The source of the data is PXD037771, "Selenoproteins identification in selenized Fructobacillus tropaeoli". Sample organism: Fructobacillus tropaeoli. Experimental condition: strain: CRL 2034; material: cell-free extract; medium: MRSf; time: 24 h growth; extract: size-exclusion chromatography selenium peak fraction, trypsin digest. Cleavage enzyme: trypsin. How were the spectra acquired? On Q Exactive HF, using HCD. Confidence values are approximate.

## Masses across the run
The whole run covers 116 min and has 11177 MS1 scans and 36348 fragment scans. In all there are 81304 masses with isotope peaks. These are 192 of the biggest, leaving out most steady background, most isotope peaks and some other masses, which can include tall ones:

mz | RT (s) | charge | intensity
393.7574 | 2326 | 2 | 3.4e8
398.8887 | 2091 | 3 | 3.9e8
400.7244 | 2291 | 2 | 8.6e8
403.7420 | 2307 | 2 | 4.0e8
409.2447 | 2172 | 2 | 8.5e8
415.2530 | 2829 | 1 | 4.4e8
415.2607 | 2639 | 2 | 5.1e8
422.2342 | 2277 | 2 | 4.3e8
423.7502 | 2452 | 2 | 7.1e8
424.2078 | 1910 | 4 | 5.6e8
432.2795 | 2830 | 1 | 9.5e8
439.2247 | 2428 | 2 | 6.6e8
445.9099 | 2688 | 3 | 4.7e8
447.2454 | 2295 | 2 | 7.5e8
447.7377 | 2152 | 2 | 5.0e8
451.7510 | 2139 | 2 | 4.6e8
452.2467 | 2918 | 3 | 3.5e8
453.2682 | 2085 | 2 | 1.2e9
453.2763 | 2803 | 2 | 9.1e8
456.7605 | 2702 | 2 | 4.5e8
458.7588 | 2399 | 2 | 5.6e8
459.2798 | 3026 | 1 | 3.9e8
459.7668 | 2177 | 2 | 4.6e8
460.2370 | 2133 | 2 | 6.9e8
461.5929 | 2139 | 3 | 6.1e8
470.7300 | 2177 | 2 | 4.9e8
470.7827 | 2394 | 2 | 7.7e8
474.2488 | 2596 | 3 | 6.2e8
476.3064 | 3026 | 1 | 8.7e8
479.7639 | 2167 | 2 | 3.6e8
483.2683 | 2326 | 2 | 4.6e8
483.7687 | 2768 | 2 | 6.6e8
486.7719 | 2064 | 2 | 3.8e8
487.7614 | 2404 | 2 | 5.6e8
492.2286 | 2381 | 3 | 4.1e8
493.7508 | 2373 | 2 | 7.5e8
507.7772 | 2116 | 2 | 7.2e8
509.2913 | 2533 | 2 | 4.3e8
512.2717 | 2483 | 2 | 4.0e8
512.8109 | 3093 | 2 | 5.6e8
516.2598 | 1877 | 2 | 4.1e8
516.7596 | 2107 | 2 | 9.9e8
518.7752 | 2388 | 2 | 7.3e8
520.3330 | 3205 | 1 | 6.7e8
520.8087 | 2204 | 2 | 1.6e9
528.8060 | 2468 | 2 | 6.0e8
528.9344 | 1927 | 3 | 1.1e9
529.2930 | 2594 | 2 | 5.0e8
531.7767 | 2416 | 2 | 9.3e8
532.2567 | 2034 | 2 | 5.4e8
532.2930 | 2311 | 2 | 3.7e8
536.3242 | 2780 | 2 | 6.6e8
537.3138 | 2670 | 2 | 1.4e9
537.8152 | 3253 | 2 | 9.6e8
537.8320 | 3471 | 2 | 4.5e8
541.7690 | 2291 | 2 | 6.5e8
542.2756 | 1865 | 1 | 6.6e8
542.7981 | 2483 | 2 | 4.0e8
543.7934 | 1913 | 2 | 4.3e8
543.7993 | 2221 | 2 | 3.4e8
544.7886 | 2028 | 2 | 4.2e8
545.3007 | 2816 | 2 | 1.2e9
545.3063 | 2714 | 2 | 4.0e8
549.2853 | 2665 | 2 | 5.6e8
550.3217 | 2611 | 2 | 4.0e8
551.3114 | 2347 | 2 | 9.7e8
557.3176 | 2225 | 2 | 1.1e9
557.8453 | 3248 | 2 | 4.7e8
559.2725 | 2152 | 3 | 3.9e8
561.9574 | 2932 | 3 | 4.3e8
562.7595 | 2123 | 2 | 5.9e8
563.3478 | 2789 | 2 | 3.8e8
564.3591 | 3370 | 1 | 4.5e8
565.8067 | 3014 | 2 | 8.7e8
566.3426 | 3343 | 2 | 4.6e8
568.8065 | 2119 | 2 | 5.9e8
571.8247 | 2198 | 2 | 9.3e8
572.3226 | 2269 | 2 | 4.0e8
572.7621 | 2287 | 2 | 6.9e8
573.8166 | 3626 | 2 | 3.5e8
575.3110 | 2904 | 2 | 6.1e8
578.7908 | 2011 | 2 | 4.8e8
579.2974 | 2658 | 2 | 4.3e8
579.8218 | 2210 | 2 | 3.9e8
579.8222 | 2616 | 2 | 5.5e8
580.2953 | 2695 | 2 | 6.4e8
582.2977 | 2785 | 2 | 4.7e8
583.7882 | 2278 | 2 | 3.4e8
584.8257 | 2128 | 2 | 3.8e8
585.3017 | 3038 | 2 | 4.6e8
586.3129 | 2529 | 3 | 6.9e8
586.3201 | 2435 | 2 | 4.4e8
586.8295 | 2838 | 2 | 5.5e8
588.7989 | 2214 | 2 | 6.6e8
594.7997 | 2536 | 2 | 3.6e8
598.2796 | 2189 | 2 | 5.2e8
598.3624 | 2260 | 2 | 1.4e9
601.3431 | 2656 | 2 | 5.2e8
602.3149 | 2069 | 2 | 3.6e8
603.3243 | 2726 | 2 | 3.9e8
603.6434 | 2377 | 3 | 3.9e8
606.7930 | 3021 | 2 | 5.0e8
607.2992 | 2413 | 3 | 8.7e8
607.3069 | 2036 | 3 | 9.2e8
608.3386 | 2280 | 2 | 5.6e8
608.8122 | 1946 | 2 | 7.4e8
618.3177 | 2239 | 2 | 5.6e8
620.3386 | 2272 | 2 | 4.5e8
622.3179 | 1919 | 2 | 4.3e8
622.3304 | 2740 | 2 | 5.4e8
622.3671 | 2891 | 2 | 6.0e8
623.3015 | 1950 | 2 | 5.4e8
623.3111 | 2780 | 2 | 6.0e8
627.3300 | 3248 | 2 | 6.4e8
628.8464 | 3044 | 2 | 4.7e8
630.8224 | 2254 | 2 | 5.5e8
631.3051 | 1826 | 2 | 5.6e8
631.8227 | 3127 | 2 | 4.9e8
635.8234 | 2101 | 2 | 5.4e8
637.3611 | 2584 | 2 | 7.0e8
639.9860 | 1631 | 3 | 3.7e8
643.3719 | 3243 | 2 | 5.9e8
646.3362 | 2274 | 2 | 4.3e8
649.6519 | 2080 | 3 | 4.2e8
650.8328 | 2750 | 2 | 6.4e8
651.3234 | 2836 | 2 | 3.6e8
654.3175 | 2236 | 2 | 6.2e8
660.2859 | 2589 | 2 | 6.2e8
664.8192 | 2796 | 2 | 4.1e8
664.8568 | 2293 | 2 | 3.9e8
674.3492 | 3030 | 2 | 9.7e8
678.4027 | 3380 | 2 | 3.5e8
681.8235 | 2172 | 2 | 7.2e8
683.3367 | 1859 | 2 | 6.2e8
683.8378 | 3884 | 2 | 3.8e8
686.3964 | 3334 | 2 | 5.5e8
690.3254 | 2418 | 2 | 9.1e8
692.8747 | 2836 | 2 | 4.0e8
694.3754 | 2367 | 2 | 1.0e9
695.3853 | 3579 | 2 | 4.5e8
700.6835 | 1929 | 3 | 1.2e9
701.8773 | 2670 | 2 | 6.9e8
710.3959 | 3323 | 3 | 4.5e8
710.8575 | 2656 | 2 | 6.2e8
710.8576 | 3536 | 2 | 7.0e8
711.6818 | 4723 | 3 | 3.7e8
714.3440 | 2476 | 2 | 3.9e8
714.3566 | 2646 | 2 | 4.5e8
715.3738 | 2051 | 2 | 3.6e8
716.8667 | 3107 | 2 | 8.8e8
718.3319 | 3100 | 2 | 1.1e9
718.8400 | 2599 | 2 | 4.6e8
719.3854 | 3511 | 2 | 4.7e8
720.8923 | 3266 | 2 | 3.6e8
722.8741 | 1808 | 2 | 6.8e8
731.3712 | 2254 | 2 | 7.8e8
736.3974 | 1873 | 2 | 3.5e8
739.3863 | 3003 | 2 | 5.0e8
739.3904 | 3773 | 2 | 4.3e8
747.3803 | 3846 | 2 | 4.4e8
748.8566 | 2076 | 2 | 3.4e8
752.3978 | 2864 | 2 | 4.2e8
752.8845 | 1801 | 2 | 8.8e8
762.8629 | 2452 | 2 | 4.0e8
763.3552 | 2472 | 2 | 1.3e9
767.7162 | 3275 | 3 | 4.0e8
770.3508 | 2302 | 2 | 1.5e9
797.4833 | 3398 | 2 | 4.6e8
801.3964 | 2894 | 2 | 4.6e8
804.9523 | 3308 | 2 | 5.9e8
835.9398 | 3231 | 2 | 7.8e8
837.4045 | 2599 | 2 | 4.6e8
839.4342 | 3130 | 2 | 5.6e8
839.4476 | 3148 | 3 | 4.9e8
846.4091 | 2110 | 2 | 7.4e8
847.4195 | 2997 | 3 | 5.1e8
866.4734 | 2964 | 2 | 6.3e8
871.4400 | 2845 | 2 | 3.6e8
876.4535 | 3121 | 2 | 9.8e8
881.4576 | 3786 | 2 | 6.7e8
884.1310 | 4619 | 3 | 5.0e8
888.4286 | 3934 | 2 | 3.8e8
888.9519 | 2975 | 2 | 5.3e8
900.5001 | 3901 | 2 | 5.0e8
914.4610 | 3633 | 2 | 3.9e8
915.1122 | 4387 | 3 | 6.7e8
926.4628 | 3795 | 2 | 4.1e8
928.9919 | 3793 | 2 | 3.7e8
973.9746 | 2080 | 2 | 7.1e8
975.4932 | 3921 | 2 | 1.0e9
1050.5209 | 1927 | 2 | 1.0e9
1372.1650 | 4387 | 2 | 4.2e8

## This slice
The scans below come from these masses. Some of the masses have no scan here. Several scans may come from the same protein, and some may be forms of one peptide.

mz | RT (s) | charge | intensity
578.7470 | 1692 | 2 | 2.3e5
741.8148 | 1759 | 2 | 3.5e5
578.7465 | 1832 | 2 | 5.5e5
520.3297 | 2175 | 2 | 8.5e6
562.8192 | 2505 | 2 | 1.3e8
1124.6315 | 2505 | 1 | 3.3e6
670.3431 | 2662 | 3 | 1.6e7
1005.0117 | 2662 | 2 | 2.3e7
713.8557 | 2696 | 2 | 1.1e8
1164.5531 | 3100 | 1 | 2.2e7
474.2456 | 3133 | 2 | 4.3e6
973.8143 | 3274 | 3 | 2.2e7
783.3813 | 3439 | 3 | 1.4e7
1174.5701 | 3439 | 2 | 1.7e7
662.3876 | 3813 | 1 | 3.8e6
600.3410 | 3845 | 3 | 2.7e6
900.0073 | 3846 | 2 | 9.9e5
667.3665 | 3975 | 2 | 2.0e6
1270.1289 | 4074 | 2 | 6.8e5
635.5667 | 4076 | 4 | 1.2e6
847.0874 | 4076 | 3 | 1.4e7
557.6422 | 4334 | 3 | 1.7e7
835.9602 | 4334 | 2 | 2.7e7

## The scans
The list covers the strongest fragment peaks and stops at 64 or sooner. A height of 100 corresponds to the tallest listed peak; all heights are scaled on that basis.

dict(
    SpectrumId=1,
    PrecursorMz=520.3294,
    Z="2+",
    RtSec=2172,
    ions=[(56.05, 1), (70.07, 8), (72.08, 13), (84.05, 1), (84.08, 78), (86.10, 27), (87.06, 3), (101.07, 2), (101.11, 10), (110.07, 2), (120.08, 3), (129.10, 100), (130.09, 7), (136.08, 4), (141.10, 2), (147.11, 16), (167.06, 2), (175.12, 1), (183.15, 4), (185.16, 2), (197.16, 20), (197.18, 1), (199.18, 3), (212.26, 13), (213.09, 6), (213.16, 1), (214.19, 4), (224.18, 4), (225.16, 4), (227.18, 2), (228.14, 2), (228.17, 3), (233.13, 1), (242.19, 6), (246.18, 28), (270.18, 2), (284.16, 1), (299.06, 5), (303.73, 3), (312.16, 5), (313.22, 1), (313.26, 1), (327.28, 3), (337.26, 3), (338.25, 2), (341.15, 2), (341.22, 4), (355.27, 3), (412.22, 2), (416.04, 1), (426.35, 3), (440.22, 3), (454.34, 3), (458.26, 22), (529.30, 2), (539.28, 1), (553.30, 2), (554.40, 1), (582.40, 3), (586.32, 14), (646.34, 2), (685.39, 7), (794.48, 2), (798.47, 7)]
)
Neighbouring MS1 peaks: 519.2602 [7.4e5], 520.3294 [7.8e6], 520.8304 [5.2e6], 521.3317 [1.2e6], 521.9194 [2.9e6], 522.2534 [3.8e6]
Peak annotations: y1 = 147.11, y2 = 246.18, y4 = 458.26, y5 = 529.30, y6 = 586.32, y7 = 685.39, y8 = 798.47, b2 = 242.19, b3 = 355.27, b4 = 454.34, b6 = 582.40, b8 = 794.48, y1-H2O = 129.10, y1-NH3 = 130.09, y2-H2O = 228.17, b2-H2O = 224.18, b2-NH3 = 225.16, b3-H2O = 337.26, b3-NH3 = 338.25, a1 = 101.11, a2 = 214.19, a3 = 327.28, a4 = 426.35, a6 = 554.40, internal-VGA = 228.14, internal-LVG = 270.18, internal-PDV = 312.16, internal-GAPD = 341.15, internal-LVGA = 341.22, immonium P = 70.07, immonium V = 72.08, immonium K-NH3 = 84.08, immonium L/I = 86.10
Candidate sequences:
  KILVGAPDVK - secure, 99%
From: ATP-dependent zinc metalloprotease FtsH (ftsH, A0ABN9YVI6)

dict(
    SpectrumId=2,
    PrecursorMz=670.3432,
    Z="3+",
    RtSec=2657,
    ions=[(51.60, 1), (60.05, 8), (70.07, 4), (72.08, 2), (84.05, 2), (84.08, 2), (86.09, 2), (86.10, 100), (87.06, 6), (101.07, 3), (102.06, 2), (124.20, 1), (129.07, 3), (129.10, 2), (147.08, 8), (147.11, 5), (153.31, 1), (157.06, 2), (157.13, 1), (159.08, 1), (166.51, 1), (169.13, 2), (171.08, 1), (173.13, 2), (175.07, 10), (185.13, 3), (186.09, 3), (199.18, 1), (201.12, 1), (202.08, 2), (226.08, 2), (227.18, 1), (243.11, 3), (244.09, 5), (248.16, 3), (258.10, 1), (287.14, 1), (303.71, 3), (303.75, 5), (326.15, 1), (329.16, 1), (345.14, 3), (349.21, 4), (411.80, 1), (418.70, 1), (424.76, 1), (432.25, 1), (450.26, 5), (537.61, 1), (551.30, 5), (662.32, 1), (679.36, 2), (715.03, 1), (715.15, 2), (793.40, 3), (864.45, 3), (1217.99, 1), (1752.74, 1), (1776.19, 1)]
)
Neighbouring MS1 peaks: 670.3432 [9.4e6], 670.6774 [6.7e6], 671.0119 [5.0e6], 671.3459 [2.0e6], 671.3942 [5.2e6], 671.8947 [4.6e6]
Peak annotations: y1 = 147.11, y2 = 248.16, y3 = 349.21, y4 = 450.26, y5 = 551.30, y6 = 679.36, y7 = 793.40, y8 = 864.45, b2 = 175.07, y1-H2O = 129.10, y4-H2O = 432.25, b2-H2O = 157.06, b3-H2O = 244.09, b4-H2O = 345.14, a1 = 60.05, a2 = 147.08, internal-LA-CO = 157.13, internal-TG = 159.08, internal-SL-CO = 173.13, internal-LA = 185.13, internal-GQ = 186.09, internal-LL-CO = 199.18, internal-SL = 201.12, internal-NS = 202.08, internal-LL = 227.18, internal-NQ = 243.11, internal-TGQ = 287.14, immonium Q-NH3 = 84.05, immonium K-NH3 = 84.08, immonium L/I = 86.10, immonium N = 87.06, immonium Q = 101.07
Candidate sequences:
  SSSTGQGLNSLLANQTTTTK - probable, 90%
From: ATP-dependent zinc metalloprotease FtsH (ftsH, A0ABN9YVI6)

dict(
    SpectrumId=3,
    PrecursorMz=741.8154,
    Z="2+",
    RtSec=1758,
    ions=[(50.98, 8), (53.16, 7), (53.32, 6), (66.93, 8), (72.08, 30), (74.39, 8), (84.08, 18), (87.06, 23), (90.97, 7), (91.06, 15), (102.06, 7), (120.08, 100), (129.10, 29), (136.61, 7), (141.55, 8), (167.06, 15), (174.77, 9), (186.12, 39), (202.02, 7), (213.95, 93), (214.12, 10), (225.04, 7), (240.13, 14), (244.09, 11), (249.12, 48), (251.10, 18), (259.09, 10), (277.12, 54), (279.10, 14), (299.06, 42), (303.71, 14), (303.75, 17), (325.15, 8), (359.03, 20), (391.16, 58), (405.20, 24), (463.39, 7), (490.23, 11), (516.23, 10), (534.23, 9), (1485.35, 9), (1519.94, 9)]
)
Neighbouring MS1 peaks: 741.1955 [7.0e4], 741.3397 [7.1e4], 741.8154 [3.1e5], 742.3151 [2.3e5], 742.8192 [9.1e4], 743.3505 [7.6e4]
Peak annotations: y3 = 405.20, y4 = 534.23, b2 = 277.12, b3 = 391.16, b4 = 490.23, y2-H2O = 259.09, y4-H2O = 516.23, a2 = 249.12, internal-NV-CO = 186.12, internal-NV = 214.12, internal-EN = 244.09, immonium V = 72.08, immonium K-NH3 = 84.08, immonium N = 87.06, immonium E = 102.06, immonium F = 120.08
Candidate sequences:
  FENVAGSDEEKEE - probable, 90%
From: ATP-dependent zinc metalloprotease FtsH (ftsH, A0ABN9YVI6)

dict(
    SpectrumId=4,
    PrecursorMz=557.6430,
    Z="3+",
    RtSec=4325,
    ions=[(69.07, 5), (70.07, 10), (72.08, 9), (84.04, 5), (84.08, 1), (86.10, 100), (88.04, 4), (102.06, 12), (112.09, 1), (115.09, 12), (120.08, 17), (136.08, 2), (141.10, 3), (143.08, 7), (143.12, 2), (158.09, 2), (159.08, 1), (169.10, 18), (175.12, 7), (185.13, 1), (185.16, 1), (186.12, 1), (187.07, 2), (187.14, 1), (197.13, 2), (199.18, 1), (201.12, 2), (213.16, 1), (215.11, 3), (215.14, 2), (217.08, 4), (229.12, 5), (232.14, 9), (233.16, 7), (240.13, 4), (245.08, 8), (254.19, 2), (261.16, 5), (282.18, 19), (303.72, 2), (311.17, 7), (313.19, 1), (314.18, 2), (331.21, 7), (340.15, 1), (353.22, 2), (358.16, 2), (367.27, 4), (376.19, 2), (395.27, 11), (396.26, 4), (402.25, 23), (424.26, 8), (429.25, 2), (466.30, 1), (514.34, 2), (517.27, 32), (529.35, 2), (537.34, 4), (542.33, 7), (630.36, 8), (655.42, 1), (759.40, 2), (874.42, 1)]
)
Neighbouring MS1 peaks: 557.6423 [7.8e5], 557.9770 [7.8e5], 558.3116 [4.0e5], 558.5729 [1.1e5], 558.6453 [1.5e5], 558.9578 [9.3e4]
Peak annotations: y1 = 175.12, y2 = 232.14, y3 = 331.21, y4 = 402.25, y5 = 517.27, y6 = 630.36, y7 = 759.40, y8 = 874.42, b2 = 143.08, b3 = 240.13, b4 = 311.17, b5 = 424.26, b6 = 537.34, y1-NH3 = 158.09, y2-NH3 = 215.11, y3-NH3 = 314.18, a2 = 115.09, a5 = 396.26, internal-AP-CO = 141.10, internal-DA-CO = 159.08, internal-AP = 169.10, internal-AI = 185.13, internal-DA = 187.07, internal-ID-CO = 201.12, internal-DE-CO = 217.08, internal-ID = 229.12, internal-IF-CO = 233.16, internal-DE = 245.08, internal-IF = 261.16, internal-PAI = 282.18, internal-IDE-H2O = 340.15, internal-APAI = 353.22, internal-IDE = 358.16, internal-FID = 376.19, internal-PAII = 395.27, internal-PAIIF = 542.33, internal-PAIIFI = 655.42, immonium P = 70.07, immonium V = 72.08, immonium E-H2O = 84.04, immonium L/I = 86.10, immonium D = 88.04, immonium E = 102.06, immonium R-NH3 = 112.09, immonium F = 120.08
Candidate sequences:
  AAPAIIFIDEIDAVGR - secure, 99%
From: ATP-dependent zinc metalloprotease FtsH (ftsH, A0ABN9YVI6)

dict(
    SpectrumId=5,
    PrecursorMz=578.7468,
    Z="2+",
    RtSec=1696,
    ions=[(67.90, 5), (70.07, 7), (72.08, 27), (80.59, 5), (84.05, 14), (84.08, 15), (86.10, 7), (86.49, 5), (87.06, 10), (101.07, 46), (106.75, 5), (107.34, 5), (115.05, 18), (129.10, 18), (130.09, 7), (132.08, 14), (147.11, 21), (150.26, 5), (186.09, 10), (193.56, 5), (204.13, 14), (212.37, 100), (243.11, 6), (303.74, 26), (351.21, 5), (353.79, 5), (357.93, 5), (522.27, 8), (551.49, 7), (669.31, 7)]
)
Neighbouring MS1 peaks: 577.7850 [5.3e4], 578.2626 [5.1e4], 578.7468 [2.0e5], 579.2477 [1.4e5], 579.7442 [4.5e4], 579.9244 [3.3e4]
Peak annotations: y1 = 147.11, y2 = 204.13, y3 = 351.21, y5 = 522.27, y6 = 669.31, b2 = 115.05, b3 = 243.11, y1-H2O = 129.10, y1-NH3 = 130.09, a2 = 87.06, immonium Q-NH3 = 84.05, immonium K-NH3 = 84.08, immonium Q = 101.07
Candidate sequences:
  GGQGGMM[+15.9949]GNFGK - favoured, 75%
  GGQGGM[+15.9949]MGNFGK - outside chance, 20%
The site of the modification is ambiguous.
From: ATP-dependent zinc metalloprotease FtsH (ftsH, A0ABN9YVI6)

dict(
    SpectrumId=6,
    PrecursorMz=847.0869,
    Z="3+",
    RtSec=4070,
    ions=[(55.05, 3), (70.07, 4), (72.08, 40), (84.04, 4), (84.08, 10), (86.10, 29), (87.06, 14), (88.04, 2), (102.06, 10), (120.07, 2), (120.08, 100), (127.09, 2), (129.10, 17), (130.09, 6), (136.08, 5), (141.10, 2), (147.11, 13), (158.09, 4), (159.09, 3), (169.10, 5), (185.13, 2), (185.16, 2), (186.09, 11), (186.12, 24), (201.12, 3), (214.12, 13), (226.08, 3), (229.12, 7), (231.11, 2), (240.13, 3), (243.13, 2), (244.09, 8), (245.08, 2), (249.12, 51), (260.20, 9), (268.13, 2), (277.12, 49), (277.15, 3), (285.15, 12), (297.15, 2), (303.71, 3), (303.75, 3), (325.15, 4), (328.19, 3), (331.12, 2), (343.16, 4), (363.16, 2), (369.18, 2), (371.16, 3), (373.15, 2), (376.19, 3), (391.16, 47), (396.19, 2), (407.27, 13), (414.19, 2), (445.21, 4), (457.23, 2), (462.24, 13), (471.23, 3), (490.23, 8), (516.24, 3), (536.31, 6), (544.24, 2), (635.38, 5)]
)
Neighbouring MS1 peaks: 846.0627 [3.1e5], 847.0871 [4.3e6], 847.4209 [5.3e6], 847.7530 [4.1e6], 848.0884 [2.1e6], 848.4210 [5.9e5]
Relative to scan 3, this peptide measures about 1056.62 Da heavier. Shared peaks include scan 3's b2, b3 and b4.
Peak annotations: y1 = 147.11, y2 = 260.20, y3 = 407.27, y4 = 536.31, y5 = 635.38, b2 = 277.12, b3 = 391.16, b4 = 490.23, y1-H2O = 129.10, y1-NH3 = 130.09, b3-H2O = 373.15, b5-NH3 = 544.24, a2 = 249.12, a3 = 363.16, a4 = 462.24, internal-NV-CO = 186.12, internal-VE-CO = 201.12, internal-NV = 214.12, internal-EN-H2O = 226.08, internal-VE = 229.12, internal-EL = 243.13, internal-EN = 244.09, internal-DE = 245.08, internal-NVA = 285.15, internal-ENV-H2O = 325.15, internal-VEV = 328.19, internal-AGSD = 331.12, internal-ENV = 343.16, internal-VEF = 376.19, internal-EVVE = 457.23, immonium V = 72.08, immonium E-H2O = 84.04, immonium K-NH3 = 84.08, immonium L/I = 86.10, immonium N = 87.06, immonium D = 88.04, immonium E = 102.06, immonium F = 120.08
Candidate sequences:
  FENVAGSDEEKEELVEVVEFLK - probable, 90%
From: ATP-dependent zinc metalloprotease FtsH (ftsH, A0ABN9YVI6)

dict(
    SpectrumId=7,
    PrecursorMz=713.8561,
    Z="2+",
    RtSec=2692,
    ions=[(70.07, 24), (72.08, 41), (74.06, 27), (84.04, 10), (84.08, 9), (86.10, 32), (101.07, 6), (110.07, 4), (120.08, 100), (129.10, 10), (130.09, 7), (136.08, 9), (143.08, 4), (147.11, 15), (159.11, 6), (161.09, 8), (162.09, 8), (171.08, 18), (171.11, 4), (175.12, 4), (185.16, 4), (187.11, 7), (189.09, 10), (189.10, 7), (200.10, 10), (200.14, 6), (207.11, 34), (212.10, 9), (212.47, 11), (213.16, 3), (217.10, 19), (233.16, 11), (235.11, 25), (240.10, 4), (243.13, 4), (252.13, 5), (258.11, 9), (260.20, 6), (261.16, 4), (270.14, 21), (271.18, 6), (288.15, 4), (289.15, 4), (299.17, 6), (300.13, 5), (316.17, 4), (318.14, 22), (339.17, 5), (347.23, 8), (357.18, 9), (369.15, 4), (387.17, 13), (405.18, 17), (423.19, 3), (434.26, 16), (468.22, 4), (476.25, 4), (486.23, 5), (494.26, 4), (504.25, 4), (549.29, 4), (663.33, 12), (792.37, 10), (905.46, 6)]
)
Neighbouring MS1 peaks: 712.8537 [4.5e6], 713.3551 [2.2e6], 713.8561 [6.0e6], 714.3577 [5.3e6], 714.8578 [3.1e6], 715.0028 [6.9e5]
Peak annotations: y1 = 147.11, y2 = 260.20, y3 = 347.23, y4 = 434.26, y5 = 549.29, y6 = 663.33, y7 = 792.37, y8 = 905.46, b2 = 235.11, b4 = 423.19, y1-H2O = 129.10, y1-NH3 = 130.09, b2-H2O = 217.10, b3-H2O = 318.14, b4-H2O = 405.18, b5-H2O = 504.25, a2 = 207.11, internal-SV-CO = 159.11, internal-ST-CO = 161.09, internal-ST-H2O = 171.08, internal-VL-CO = 185.16, internal-SV = 187.11, internal-ST = 189.09, internal-VL = 213.16, internal-LE = 243.13, internal-TSV-H2O = 270.14, internal-TSV = 288.15, internal-LEN-H2O = 339.17, internal-LEN = 357.18, immonium V = 72.08, immonium T = 74.06, immonium E-H2O = 84.04, immonium K-NH3 = 84.08, immonium L/I = 86.10, immonium F = 120.08
Candidate sequences:
  FSTSVLENDSSLK - secure, 99%
From: ATP-dependent zinc metalloprotease FtsH (ftsH, A0ABN9YVI6)

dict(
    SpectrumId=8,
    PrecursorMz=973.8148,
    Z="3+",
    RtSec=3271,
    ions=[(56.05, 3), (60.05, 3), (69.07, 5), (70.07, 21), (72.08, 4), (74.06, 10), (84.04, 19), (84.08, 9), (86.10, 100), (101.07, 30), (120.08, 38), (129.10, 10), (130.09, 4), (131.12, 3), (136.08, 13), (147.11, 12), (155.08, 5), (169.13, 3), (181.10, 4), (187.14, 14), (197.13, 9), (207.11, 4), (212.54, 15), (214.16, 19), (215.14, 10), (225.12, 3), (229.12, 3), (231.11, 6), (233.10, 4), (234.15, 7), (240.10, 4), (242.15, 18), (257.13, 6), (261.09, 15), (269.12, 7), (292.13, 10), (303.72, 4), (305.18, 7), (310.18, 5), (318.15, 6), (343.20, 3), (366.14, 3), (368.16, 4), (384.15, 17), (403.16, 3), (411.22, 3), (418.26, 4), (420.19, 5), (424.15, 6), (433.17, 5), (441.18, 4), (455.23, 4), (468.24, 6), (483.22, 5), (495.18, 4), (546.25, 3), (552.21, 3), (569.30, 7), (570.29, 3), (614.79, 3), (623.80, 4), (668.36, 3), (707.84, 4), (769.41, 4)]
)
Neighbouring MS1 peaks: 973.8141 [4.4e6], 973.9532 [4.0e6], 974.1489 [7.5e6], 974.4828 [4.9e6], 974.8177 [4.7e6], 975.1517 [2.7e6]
Peak annotations: y1 = 147.11, y1++ = 74.06, y2 = 310.18, y3 = 411.22, y4 = 468.24, y5 = 569.30, y6 = 668.36, y7 = 769.41, y13++ = 707.84, b2 = 242.15, y1-H2O = 129.10, y1-NH3 = 130.09, b2-NH3 = 225.12, b11-H2O++ = 623.80, a1 = 101.07, a2 = 214.16, internal-PG = 155.08, internal-TI-CO = 187.14, internal-TI-H2O = 197.13, internal-TI = 215.14, internal-ID = 229.12, internal-PGN = 269.12, internal-TIQ = 343.20, internal-PGND = 384.15, internal-PGNDV = 483.22, immonium S = 60.05, immonium P = 70.07, immonium V = 72.08, immonium E-H2O = 84.04, immonium K-NH3 = 84.08, immonium L/I = 86.10, immonium F = 120.08, immonium Y = 136.08
Candidate sequences:
  QLSDKEIDSFTIQPGNDVYTVTGTYK - probable, 90%
From: ATP-dependent zinc metalloprotease FtsH (ftsH, A0ABN9YVI6)

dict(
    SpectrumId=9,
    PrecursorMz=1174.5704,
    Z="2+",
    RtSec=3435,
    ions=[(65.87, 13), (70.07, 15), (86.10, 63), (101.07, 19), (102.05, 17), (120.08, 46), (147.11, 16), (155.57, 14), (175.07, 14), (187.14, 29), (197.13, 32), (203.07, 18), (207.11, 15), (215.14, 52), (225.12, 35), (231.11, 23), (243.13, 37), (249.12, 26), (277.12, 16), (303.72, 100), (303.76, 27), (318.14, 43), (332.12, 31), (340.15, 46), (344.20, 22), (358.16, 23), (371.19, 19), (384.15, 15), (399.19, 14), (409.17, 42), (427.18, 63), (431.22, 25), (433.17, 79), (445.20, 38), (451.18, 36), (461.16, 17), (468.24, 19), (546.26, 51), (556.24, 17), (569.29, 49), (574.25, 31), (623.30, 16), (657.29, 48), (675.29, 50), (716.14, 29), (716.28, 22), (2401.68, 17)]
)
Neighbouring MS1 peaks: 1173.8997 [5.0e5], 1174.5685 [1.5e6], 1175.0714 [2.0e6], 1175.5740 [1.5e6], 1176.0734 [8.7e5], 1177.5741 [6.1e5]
Compared with scan 8, the neutral mass is about 571.30 Da lighter. The peaks in common include scan 8's y1, y4 and y5.
Peak annotations: y1 = 147.11, y4 = 468.24, y5 = 569.29, b2 = 243.13, b3 = 358.16, b4 = 445.20, b2-H2O = 225.12, b3-H2O = 340.15, b4-H2O = 427.18, b5-H2O = 574.25, b6-H2O = 675.29, a1 = 102.05, a2 = 215.14, internal-DS-CO = 175.07, internal-DS = 203.07, internal-FT-H2O = 231.11, internal-FT = 249.12, internal-PGND = 384.15, internal-DSFT = 451.18, immonium P = 70.07, immonium L/I = 86.10, immonium Q = 101.07, immonium F = 120.08
Candidate sequences:
  EIDSFTIQPGNDVYTVTGTYK - probable, 90%
From: ATP-dependent zinc metalloprotease FtsH (ftsH, A0ABN9YVI6)

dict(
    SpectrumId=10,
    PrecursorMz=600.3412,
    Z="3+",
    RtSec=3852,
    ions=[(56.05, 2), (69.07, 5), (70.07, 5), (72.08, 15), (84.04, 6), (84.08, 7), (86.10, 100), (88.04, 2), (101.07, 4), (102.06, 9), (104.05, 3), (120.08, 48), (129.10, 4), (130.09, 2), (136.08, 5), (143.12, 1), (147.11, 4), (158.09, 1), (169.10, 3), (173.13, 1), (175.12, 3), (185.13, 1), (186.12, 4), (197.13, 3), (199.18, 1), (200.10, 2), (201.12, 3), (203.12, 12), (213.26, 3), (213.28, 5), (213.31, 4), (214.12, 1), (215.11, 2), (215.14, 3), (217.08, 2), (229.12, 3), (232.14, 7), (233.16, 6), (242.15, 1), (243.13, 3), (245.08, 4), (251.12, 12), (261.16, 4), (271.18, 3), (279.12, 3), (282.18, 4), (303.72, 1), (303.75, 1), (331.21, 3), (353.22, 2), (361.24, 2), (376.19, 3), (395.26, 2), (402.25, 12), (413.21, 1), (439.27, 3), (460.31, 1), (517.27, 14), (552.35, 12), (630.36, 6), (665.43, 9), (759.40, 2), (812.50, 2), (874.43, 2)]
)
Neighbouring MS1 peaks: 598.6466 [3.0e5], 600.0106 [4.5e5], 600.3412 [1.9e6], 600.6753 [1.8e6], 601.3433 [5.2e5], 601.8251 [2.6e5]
Relative to scan 4, the neutral mass is about 128.09 Da heavier. The peaks in common include that scan's y1, y2, y3, y4, y5, y6, y7 and y8. Moved by the same mass: scan 4's b2 to 271.18 (b3 here), b4 to 439.27 (b5 here), b5 to 552.35 (b6 here), b6 to 665.43 (b7 here).
Peak annotations: y1 = 175.12, y2 = 232.14, y3 = 331.21, y4 = 402.25, y5 = 517.27, y6 = 630.36, y7 = 759.40, y8 = 874.43, b3 = 271.18, b5 = 439.27, b6 = 552.35, b7 = 665.43, b8 = 812.50, y1-NH3 = 158.09, y2-NH3 = 215.11, internal-AP = 169.10, internal-AI = 185.13, internal-ID-CO = 201.12, internal-EI-CO = 215.14, internal-DE-CO = 217.08, internal-ID = 229.12, internal-IF-CO = 233.16, internal-EI = 243.13, internal-DE = 245.08, internal-IF = 261.16, internal-PAI = 282.18, internal-APAI = 353.22, internal-FID = 376.19, internal-PAII = 395.26, immonium P = 70.07, immonium V = 72.08, immonium E-H2O = 84.04, immonium K-NH3 = 84.08, immonium L/I = 86.10, immonium D = 88.04, immonium E = 102.06, immonium F = 120.08
Candidate sequences:
  KAAPAIIFIDEIDAVGR - secure, 99%
From: ATP-dependent zinc metalloprotease FtsH (ftsH, A0ABN9YVI6)

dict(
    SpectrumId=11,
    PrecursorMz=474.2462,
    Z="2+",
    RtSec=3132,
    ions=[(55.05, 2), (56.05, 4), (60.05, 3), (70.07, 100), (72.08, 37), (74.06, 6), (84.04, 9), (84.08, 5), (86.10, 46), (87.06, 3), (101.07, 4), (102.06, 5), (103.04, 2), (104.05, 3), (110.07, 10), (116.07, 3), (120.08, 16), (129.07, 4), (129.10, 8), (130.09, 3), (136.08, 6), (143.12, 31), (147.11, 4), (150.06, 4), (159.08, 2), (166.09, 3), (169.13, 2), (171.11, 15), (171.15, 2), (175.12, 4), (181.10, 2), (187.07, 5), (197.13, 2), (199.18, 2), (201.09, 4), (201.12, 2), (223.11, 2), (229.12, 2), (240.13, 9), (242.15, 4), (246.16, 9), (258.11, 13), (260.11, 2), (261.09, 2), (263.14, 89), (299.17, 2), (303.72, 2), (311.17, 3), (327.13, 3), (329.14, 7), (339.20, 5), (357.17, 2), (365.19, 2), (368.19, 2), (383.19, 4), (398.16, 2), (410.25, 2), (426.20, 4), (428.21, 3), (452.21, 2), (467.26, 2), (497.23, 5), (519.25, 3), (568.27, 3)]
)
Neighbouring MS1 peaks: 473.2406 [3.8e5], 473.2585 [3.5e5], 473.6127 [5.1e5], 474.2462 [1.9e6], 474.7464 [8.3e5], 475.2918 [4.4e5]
Peak annotations: y1 = 166.09, y2 = 263.14, b2 = 171.11, b3 = 242.15, b4 = 299.17, b5 = 428.21, b7-H2O = 568.27, a2 = 143.12, internal-AG-CO = 101.07, internal-AG = 129.07, internal-AS = 159.08, internal-VP-CO = 169.13, internal-GE = 187.07, internal-VP = 197.13, internal-EA = 201.09, internal-AGE = 258.11, internal-AGEA = 329.14, internal-VAGE = 357.17, immonium S = 60.05, immonium P = 70.07, immonium V = 72.08, immonium E-H2O = 84.04, immonium E = 102.06, immonium F = 120.08
Candidate sequences:
  AVAGEASVPF - secure, 98%
From: ATP-dependent zinc metalloprotease FtsH (ftsH, A0ABN9YVI6)

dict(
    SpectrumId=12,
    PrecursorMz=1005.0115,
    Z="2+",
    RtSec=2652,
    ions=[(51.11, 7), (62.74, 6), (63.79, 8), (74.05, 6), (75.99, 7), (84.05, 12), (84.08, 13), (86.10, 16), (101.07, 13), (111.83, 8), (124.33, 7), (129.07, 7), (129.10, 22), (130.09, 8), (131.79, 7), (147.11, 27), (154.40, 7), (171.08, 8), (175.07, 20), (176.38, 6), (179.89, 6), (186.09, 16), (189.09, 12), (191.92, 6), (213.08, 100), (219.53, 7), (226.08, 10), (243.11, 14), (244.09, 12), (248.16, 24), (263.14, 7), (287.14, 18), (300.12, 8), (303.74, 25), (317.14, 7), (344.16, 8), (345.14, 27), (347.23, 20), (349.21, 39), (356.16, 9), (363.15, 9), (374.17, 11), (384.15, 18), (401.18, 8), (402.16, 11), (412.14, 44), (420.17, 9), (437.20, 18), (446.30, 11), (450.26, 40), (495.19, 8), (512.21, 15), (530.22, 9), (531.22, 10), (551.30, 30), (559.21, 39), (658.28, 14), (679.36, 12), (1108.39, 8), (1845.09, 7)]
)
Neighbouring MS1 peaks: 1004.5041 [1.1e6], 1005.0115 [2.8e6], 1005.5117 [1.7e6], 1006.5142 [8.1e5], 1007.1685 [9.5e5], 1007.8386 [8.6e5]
Same neutral mass as scan 2, at another charge and at about the same time. Recurring here: that scan's b2, y1, y2, y3, y4, y5 and y6.
Peak annotations: y1 = 147.11, y2 = 248.16, y3 = 349.21, y4 = 450.26, y5 = 551.30, y6 = 679.36, b2 = 175.07, b4 = 363.15, b5 = 420.17, y1-H2O = 129.10, y1-NH3 = 130.09, b3-H2O = 244.09, b4-H2O = 345.14, b5-H2O = 402.16, b6-H2O = 530.22, internal-GQG = 243.11, internal-TGQ = 287.14, internal-NQT = 344.16, internal-STGQ = 374.17, immonium Q-NH3 = 84.05, immonium K-NH3 = 84.08, immonium L/I = 86.10, immonium Q = 101.07
Candidate sequences:
  SSSTGQGLNSLLANQTTTTK - probable, 90%
From: ATP-dependent zinc metalloprotease FtsH (ftsH, A0ABN9YVI6)

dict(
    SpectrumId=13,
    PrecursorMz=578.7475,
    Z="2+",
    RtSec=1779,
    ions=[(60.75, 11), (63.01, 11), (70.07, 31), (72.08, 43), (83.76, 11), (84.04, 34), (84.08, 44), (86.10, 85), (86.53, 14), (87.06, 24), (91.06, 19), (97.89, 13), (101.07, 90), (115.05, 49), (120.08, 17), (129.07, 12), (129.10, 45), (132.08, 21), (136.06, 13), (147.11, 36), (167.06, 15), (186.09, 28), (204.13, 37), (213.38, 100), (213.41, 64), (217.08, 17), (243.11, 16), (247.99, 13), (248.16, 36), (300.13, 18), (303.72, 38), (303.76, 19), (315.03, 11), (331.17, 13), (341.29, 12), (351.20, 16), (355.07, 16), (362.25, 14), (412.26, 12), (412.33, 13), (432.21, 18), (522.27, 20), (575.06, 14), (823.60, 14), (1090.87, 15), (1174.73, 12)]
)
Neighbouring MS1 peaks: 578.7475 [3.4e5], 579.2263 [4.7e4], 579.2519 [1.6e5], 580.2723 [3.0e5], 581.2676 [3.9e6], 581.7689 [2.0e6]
Peak annotations: y1 = 147.11, y2 = 204.13, y3 = 351.20, y5 = 522.27, b2 = 115.05, b3 = 243.11, b4 = 300.13, y1-H2O = 129.10, a2 = 87.06, immonium Q-NH3 = 84.04, immonium K-NH3 = 84.08, immonium Q = 101.07, immonium F = 120.08
Candidate sequences:
  GGQGGM[+15.9949]MGNFGK - uncertain, 50%
  GGQGGMM[+15.9949]GNFGK - uncertain, 50%
The site of the modification is ambiguous.
From: ATP-dependent zinc metalloprotease FtsH (ftsH, A0ABN9YVI6)

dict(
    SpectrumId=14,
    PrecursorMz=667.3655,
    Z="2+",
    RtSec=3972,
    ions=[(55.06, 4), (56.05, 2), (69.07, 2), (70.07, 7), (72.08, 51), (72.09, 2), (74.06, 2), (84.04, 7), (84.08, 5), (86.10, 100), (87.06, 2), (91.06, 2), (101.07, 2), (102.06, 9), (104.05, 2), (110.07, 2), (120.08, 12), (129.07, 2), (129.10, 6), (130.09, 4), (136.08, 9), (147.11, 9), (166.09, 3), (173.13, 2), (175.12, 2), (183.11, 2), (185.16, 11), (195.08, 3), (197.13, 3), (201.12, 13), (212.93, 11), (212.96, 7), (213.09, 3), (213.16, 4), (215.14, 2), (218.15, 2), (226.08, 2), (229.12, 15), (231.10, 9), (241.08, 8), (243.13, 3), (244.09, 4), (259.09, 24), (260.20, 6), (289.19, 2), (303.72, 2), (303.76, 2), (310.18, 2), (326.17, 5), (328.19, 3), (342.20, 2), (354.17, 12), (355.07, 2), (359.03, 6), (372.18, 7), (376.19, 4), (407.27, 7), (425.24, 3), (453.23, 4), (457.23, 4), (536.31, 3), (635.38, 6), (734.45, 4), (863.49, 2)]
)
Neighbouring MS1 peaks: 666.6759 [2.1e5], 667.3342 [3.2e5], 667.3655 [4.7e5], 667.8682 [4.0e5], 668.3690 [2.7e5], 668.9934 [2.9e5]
Relative to scan 6, the neutral mass is about 1205.52 Da lighter. Shared peaks include that scan's y1, y2, y3, y4 and y5.
Peak annotations: y1 = 147.11, y2 = 260.20, y3 = 407.27, y4 = 536.31, y5 = 635.38, y6 = 734.45, y7 = 863.49, b2 = 259.09, b3 = 372.18, y1-H2O = 129.10, y1-NH3 = 130.09, b2-H2O = 241.08, b3-H2O = 354.17, b4-H2O = 453.23, a1 = 102.06, a2 = 231.10, internal-LV-CO = 185.16, internal-VE-CO = 201.12, internal-LV = 213.16, internal-EL-CO = 215.14, internal-VE = 229.12, internal-EL = 243.13, internal-VEV-H2O = 310.18, internal-VEV = 328.19, internal-ELV = 342.20, internal-VEF = 376.19, internal-EVVE = 457.23, immonium V = 72.08, immonium E-H2O = 84.04, immonium K-NH3 = 84.08, immonium L/I = 86.10, immonium F = 120.08
Candidate sequences:
  EELVEVVEFLK - secure, 99%
From: ATP-dependent zinc metalloprotease FtsH (ftsH, A0ABN9YVI6)

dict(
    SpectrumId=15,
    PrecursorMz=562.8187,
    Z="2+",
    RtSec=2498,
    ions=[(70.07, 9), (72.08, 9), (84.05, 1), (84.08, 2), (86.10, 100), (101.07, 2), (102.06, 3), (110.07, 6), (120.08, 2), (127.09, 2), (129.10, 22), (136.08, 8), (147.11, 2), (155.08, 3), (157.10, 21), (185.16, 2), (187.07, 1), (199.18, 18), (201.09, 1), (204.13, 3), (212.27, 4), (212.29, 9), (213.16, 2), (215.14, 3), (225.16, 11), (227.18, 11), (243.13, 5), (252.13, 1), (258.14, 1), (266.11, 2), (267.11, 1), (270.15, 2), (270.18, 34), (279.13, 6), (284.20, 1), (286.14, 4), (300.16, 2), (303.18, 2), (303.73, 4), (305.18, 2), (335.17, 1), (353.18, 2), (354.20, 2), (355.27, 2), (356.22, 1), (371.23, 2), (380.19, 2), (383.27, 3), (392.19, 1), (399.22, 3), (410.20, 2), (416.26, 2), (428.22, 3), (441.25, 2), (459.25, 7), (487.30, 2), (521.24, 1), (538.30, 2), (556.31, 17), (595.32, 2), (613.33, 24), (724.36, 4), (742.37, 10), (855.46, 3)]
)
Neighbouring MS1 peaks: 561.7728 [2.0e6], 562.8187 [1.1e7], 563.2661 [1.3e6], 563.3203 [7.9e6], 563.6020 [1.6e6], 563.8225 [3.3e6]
Peak annotations: y1 = 147.11, y2 = 204.13, y3 = 305.18, y5 = 459.25, y6 = 556.31, y7 = 613.33, y8 = 742.37, y9 = 855.46, b2 = 157.10, b3 = 270.18, b4 = 383.27, y5-H2O = 441.25, y6-H2O = 538.30, y6-NH3++ = 270.15, y7-H2O = 595.32, y8-H2O = 724.36, a2 = 129.10, a4 = 355.27, internal-GP-CO = 127.09, internal-GP = 155.08, internal-VL-CO = 185.16, internal-EG = 187.07, internal-LL-CO = 199.18, internal-VL = 213.16, internal-LE-CO = 215.14, internal-LL = 227.18, internal-LE = 243.13, internal-GPP = 252.13, internal-LEG = 300.16, internal-PPGT = 353.18, internal-LLE = 356.22, internal-PPGTG = 410.20, immonium P = 70.07, immonium V = 72.08, immonium E-H2O = 84.05, immonium K-NH3 = 84.08, immonium L/I = 86.10, immonium E = 102.06
Candidate sequences:
  GVLLEGPPGTGK - secure, 99%
From: ATP-dependent zinc metalloprotease FtsH (ftsH, A0ABN9YVI6)

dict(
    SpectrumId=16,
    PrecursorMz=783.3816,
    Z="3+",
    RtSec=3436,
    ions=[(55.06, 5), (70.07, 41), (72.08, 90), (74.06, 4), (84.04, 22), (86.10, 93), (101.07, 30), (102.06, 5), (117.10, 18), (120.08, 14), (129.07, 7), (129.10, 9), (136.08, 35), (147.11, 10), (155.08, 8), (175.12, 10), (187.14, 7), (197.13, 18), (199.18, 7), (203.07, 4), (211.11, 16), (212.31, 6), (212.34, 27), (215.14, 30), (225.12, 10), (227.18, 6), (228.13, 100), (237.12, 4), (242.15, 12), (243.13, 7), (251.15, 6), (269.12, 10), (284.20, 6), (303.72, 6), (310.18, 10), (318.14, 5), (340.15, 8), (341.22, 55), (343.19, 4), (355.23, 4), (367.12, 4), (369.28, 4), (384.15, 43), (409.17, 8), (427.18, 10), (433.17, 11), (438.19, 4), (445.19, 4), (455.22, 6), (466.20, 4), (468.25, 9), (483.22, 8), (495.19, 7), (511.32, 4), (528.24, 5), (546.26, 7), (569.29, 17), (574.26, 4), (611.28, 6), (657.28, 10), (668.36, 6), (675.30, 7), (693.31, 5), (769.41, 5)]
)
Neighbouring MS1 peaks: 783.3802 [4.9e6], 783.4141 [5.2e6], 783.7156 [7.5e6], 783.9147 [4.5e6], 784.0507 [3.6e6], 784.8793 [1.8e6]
Same neutral mass as scan 9, at another charge and at about the same time. The peaks in common include that scan's b2, b4, y1, y4 and y5.
Peak annotations: y1 = 147.11, y1++ = 74.06, y2 = 310.18, y4 = 468.25, y5 = 569.29, y6 = 668.36, y7 = 769.41, b2 = 243.13, b4 = 445.19, b6 = 693.31, y1-H2O = 129.10, b2-H2O = 225.12, b3-H2O = 340.15, b4-H2O = 427.18, b5-H2O = 574.26, b6-H2O = 675.30, a1 = 102.06, a2 = 215.14, internal-PG = 155.08, internal-DS = 203.07, internal-IQ = 242.15, internal-PGN = 269.12, internal-TIQ = 343.19, internal-PGND = 384.15, internal-PGNDV = 483.22, immonium P = 70.07, immonium V = 72.08, immonium E-H2O = 84.04, immonium L/I = 86.10, immonium Q = 101.07, immonium F = 120.08, immonium Y = 136.08
Candidate sequences:
  EIDSFTIQPGNDVYTVTGTYK - probable, 90%
From: ATP-dependent zinc metalloprotease FtsH (ftsH, A0ABN9YVI6)

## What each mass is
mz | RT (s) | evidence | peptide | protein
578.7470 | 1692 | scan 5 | GGQGGMM[+15.9949]GNFGK (site uncertain) | ftsH
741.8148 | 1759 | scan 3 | FENVAGSDEEKEE | ftsH
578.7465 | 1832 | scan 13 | GGQGGM[+15.9949]MGNFGK (site uncertain) | ftsH
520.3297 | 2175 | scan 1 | KILVGAPDVK | ftsH
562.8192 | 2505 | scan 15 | GVLLEGPPGTGK | ftsH
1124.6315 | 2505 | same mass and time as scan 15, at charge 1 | GVLLEGPPGTGK | ftsH
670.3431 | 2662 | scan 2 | SSSTGQGLNSLLANQTTTTK | ftsH
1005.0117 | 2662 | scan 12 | SSSTGQGLNSLLANQTTTTK | ftsH
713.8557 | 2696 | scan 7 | FSTSVLENDSSLK | ftsH
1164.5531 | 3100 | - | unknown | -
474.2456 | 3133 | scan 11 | AVAGEASVPF | ftsH
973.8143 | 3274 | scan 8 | QLSDKEIDSFTIQPGNDVYTVTGTYK | ftsH
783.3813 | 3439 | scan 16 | EIDSFTIQPGNDVYTVTGTYK | ftsH
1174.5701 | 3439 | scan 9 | EIDSFTIQPGNDVYTVTGTYK | ftsH
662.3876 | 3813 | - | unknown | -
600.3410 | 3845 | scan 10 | KAAPAIIFIDEIDAVGR | ftsH
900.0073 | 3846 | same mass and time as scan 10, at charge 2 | KAAPAIIFIDEIDAVGR | ftsH
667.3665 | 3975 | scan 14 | EELVEVVEFLK | ftsH
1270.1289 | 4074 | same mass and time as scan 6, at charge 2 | FENVAGSDEEKEELVEVVEFLK | ftsH
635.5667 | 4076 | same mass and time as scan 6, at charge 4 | FENVAGSDEEKEELVEVVEFLK | ftsH
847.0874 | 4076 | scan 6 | FENVAGSDEEKEELVEVVEFLK | ftsH
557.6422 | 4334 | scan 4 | AAPAIIFIDEIDAVGR | ftsH
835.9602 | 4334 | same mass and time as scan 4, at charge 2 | AAPAIIFIDEIDAVGR | ftsH

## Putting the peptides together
- Scans 1, 2, 3, 4, 5, 6, 7, 8, 9, 10, 11, 12, 13, 14, 15 and 16: 13 peptides of ATP-dependent zinc metalloprotease FtsH (ftsH, A0ABN9YVI6). These scans cover residues 48-73, 78-110, 162-173, 188-209, 224-235, 241-250, 279-295 and 353-362 of its 692 residues.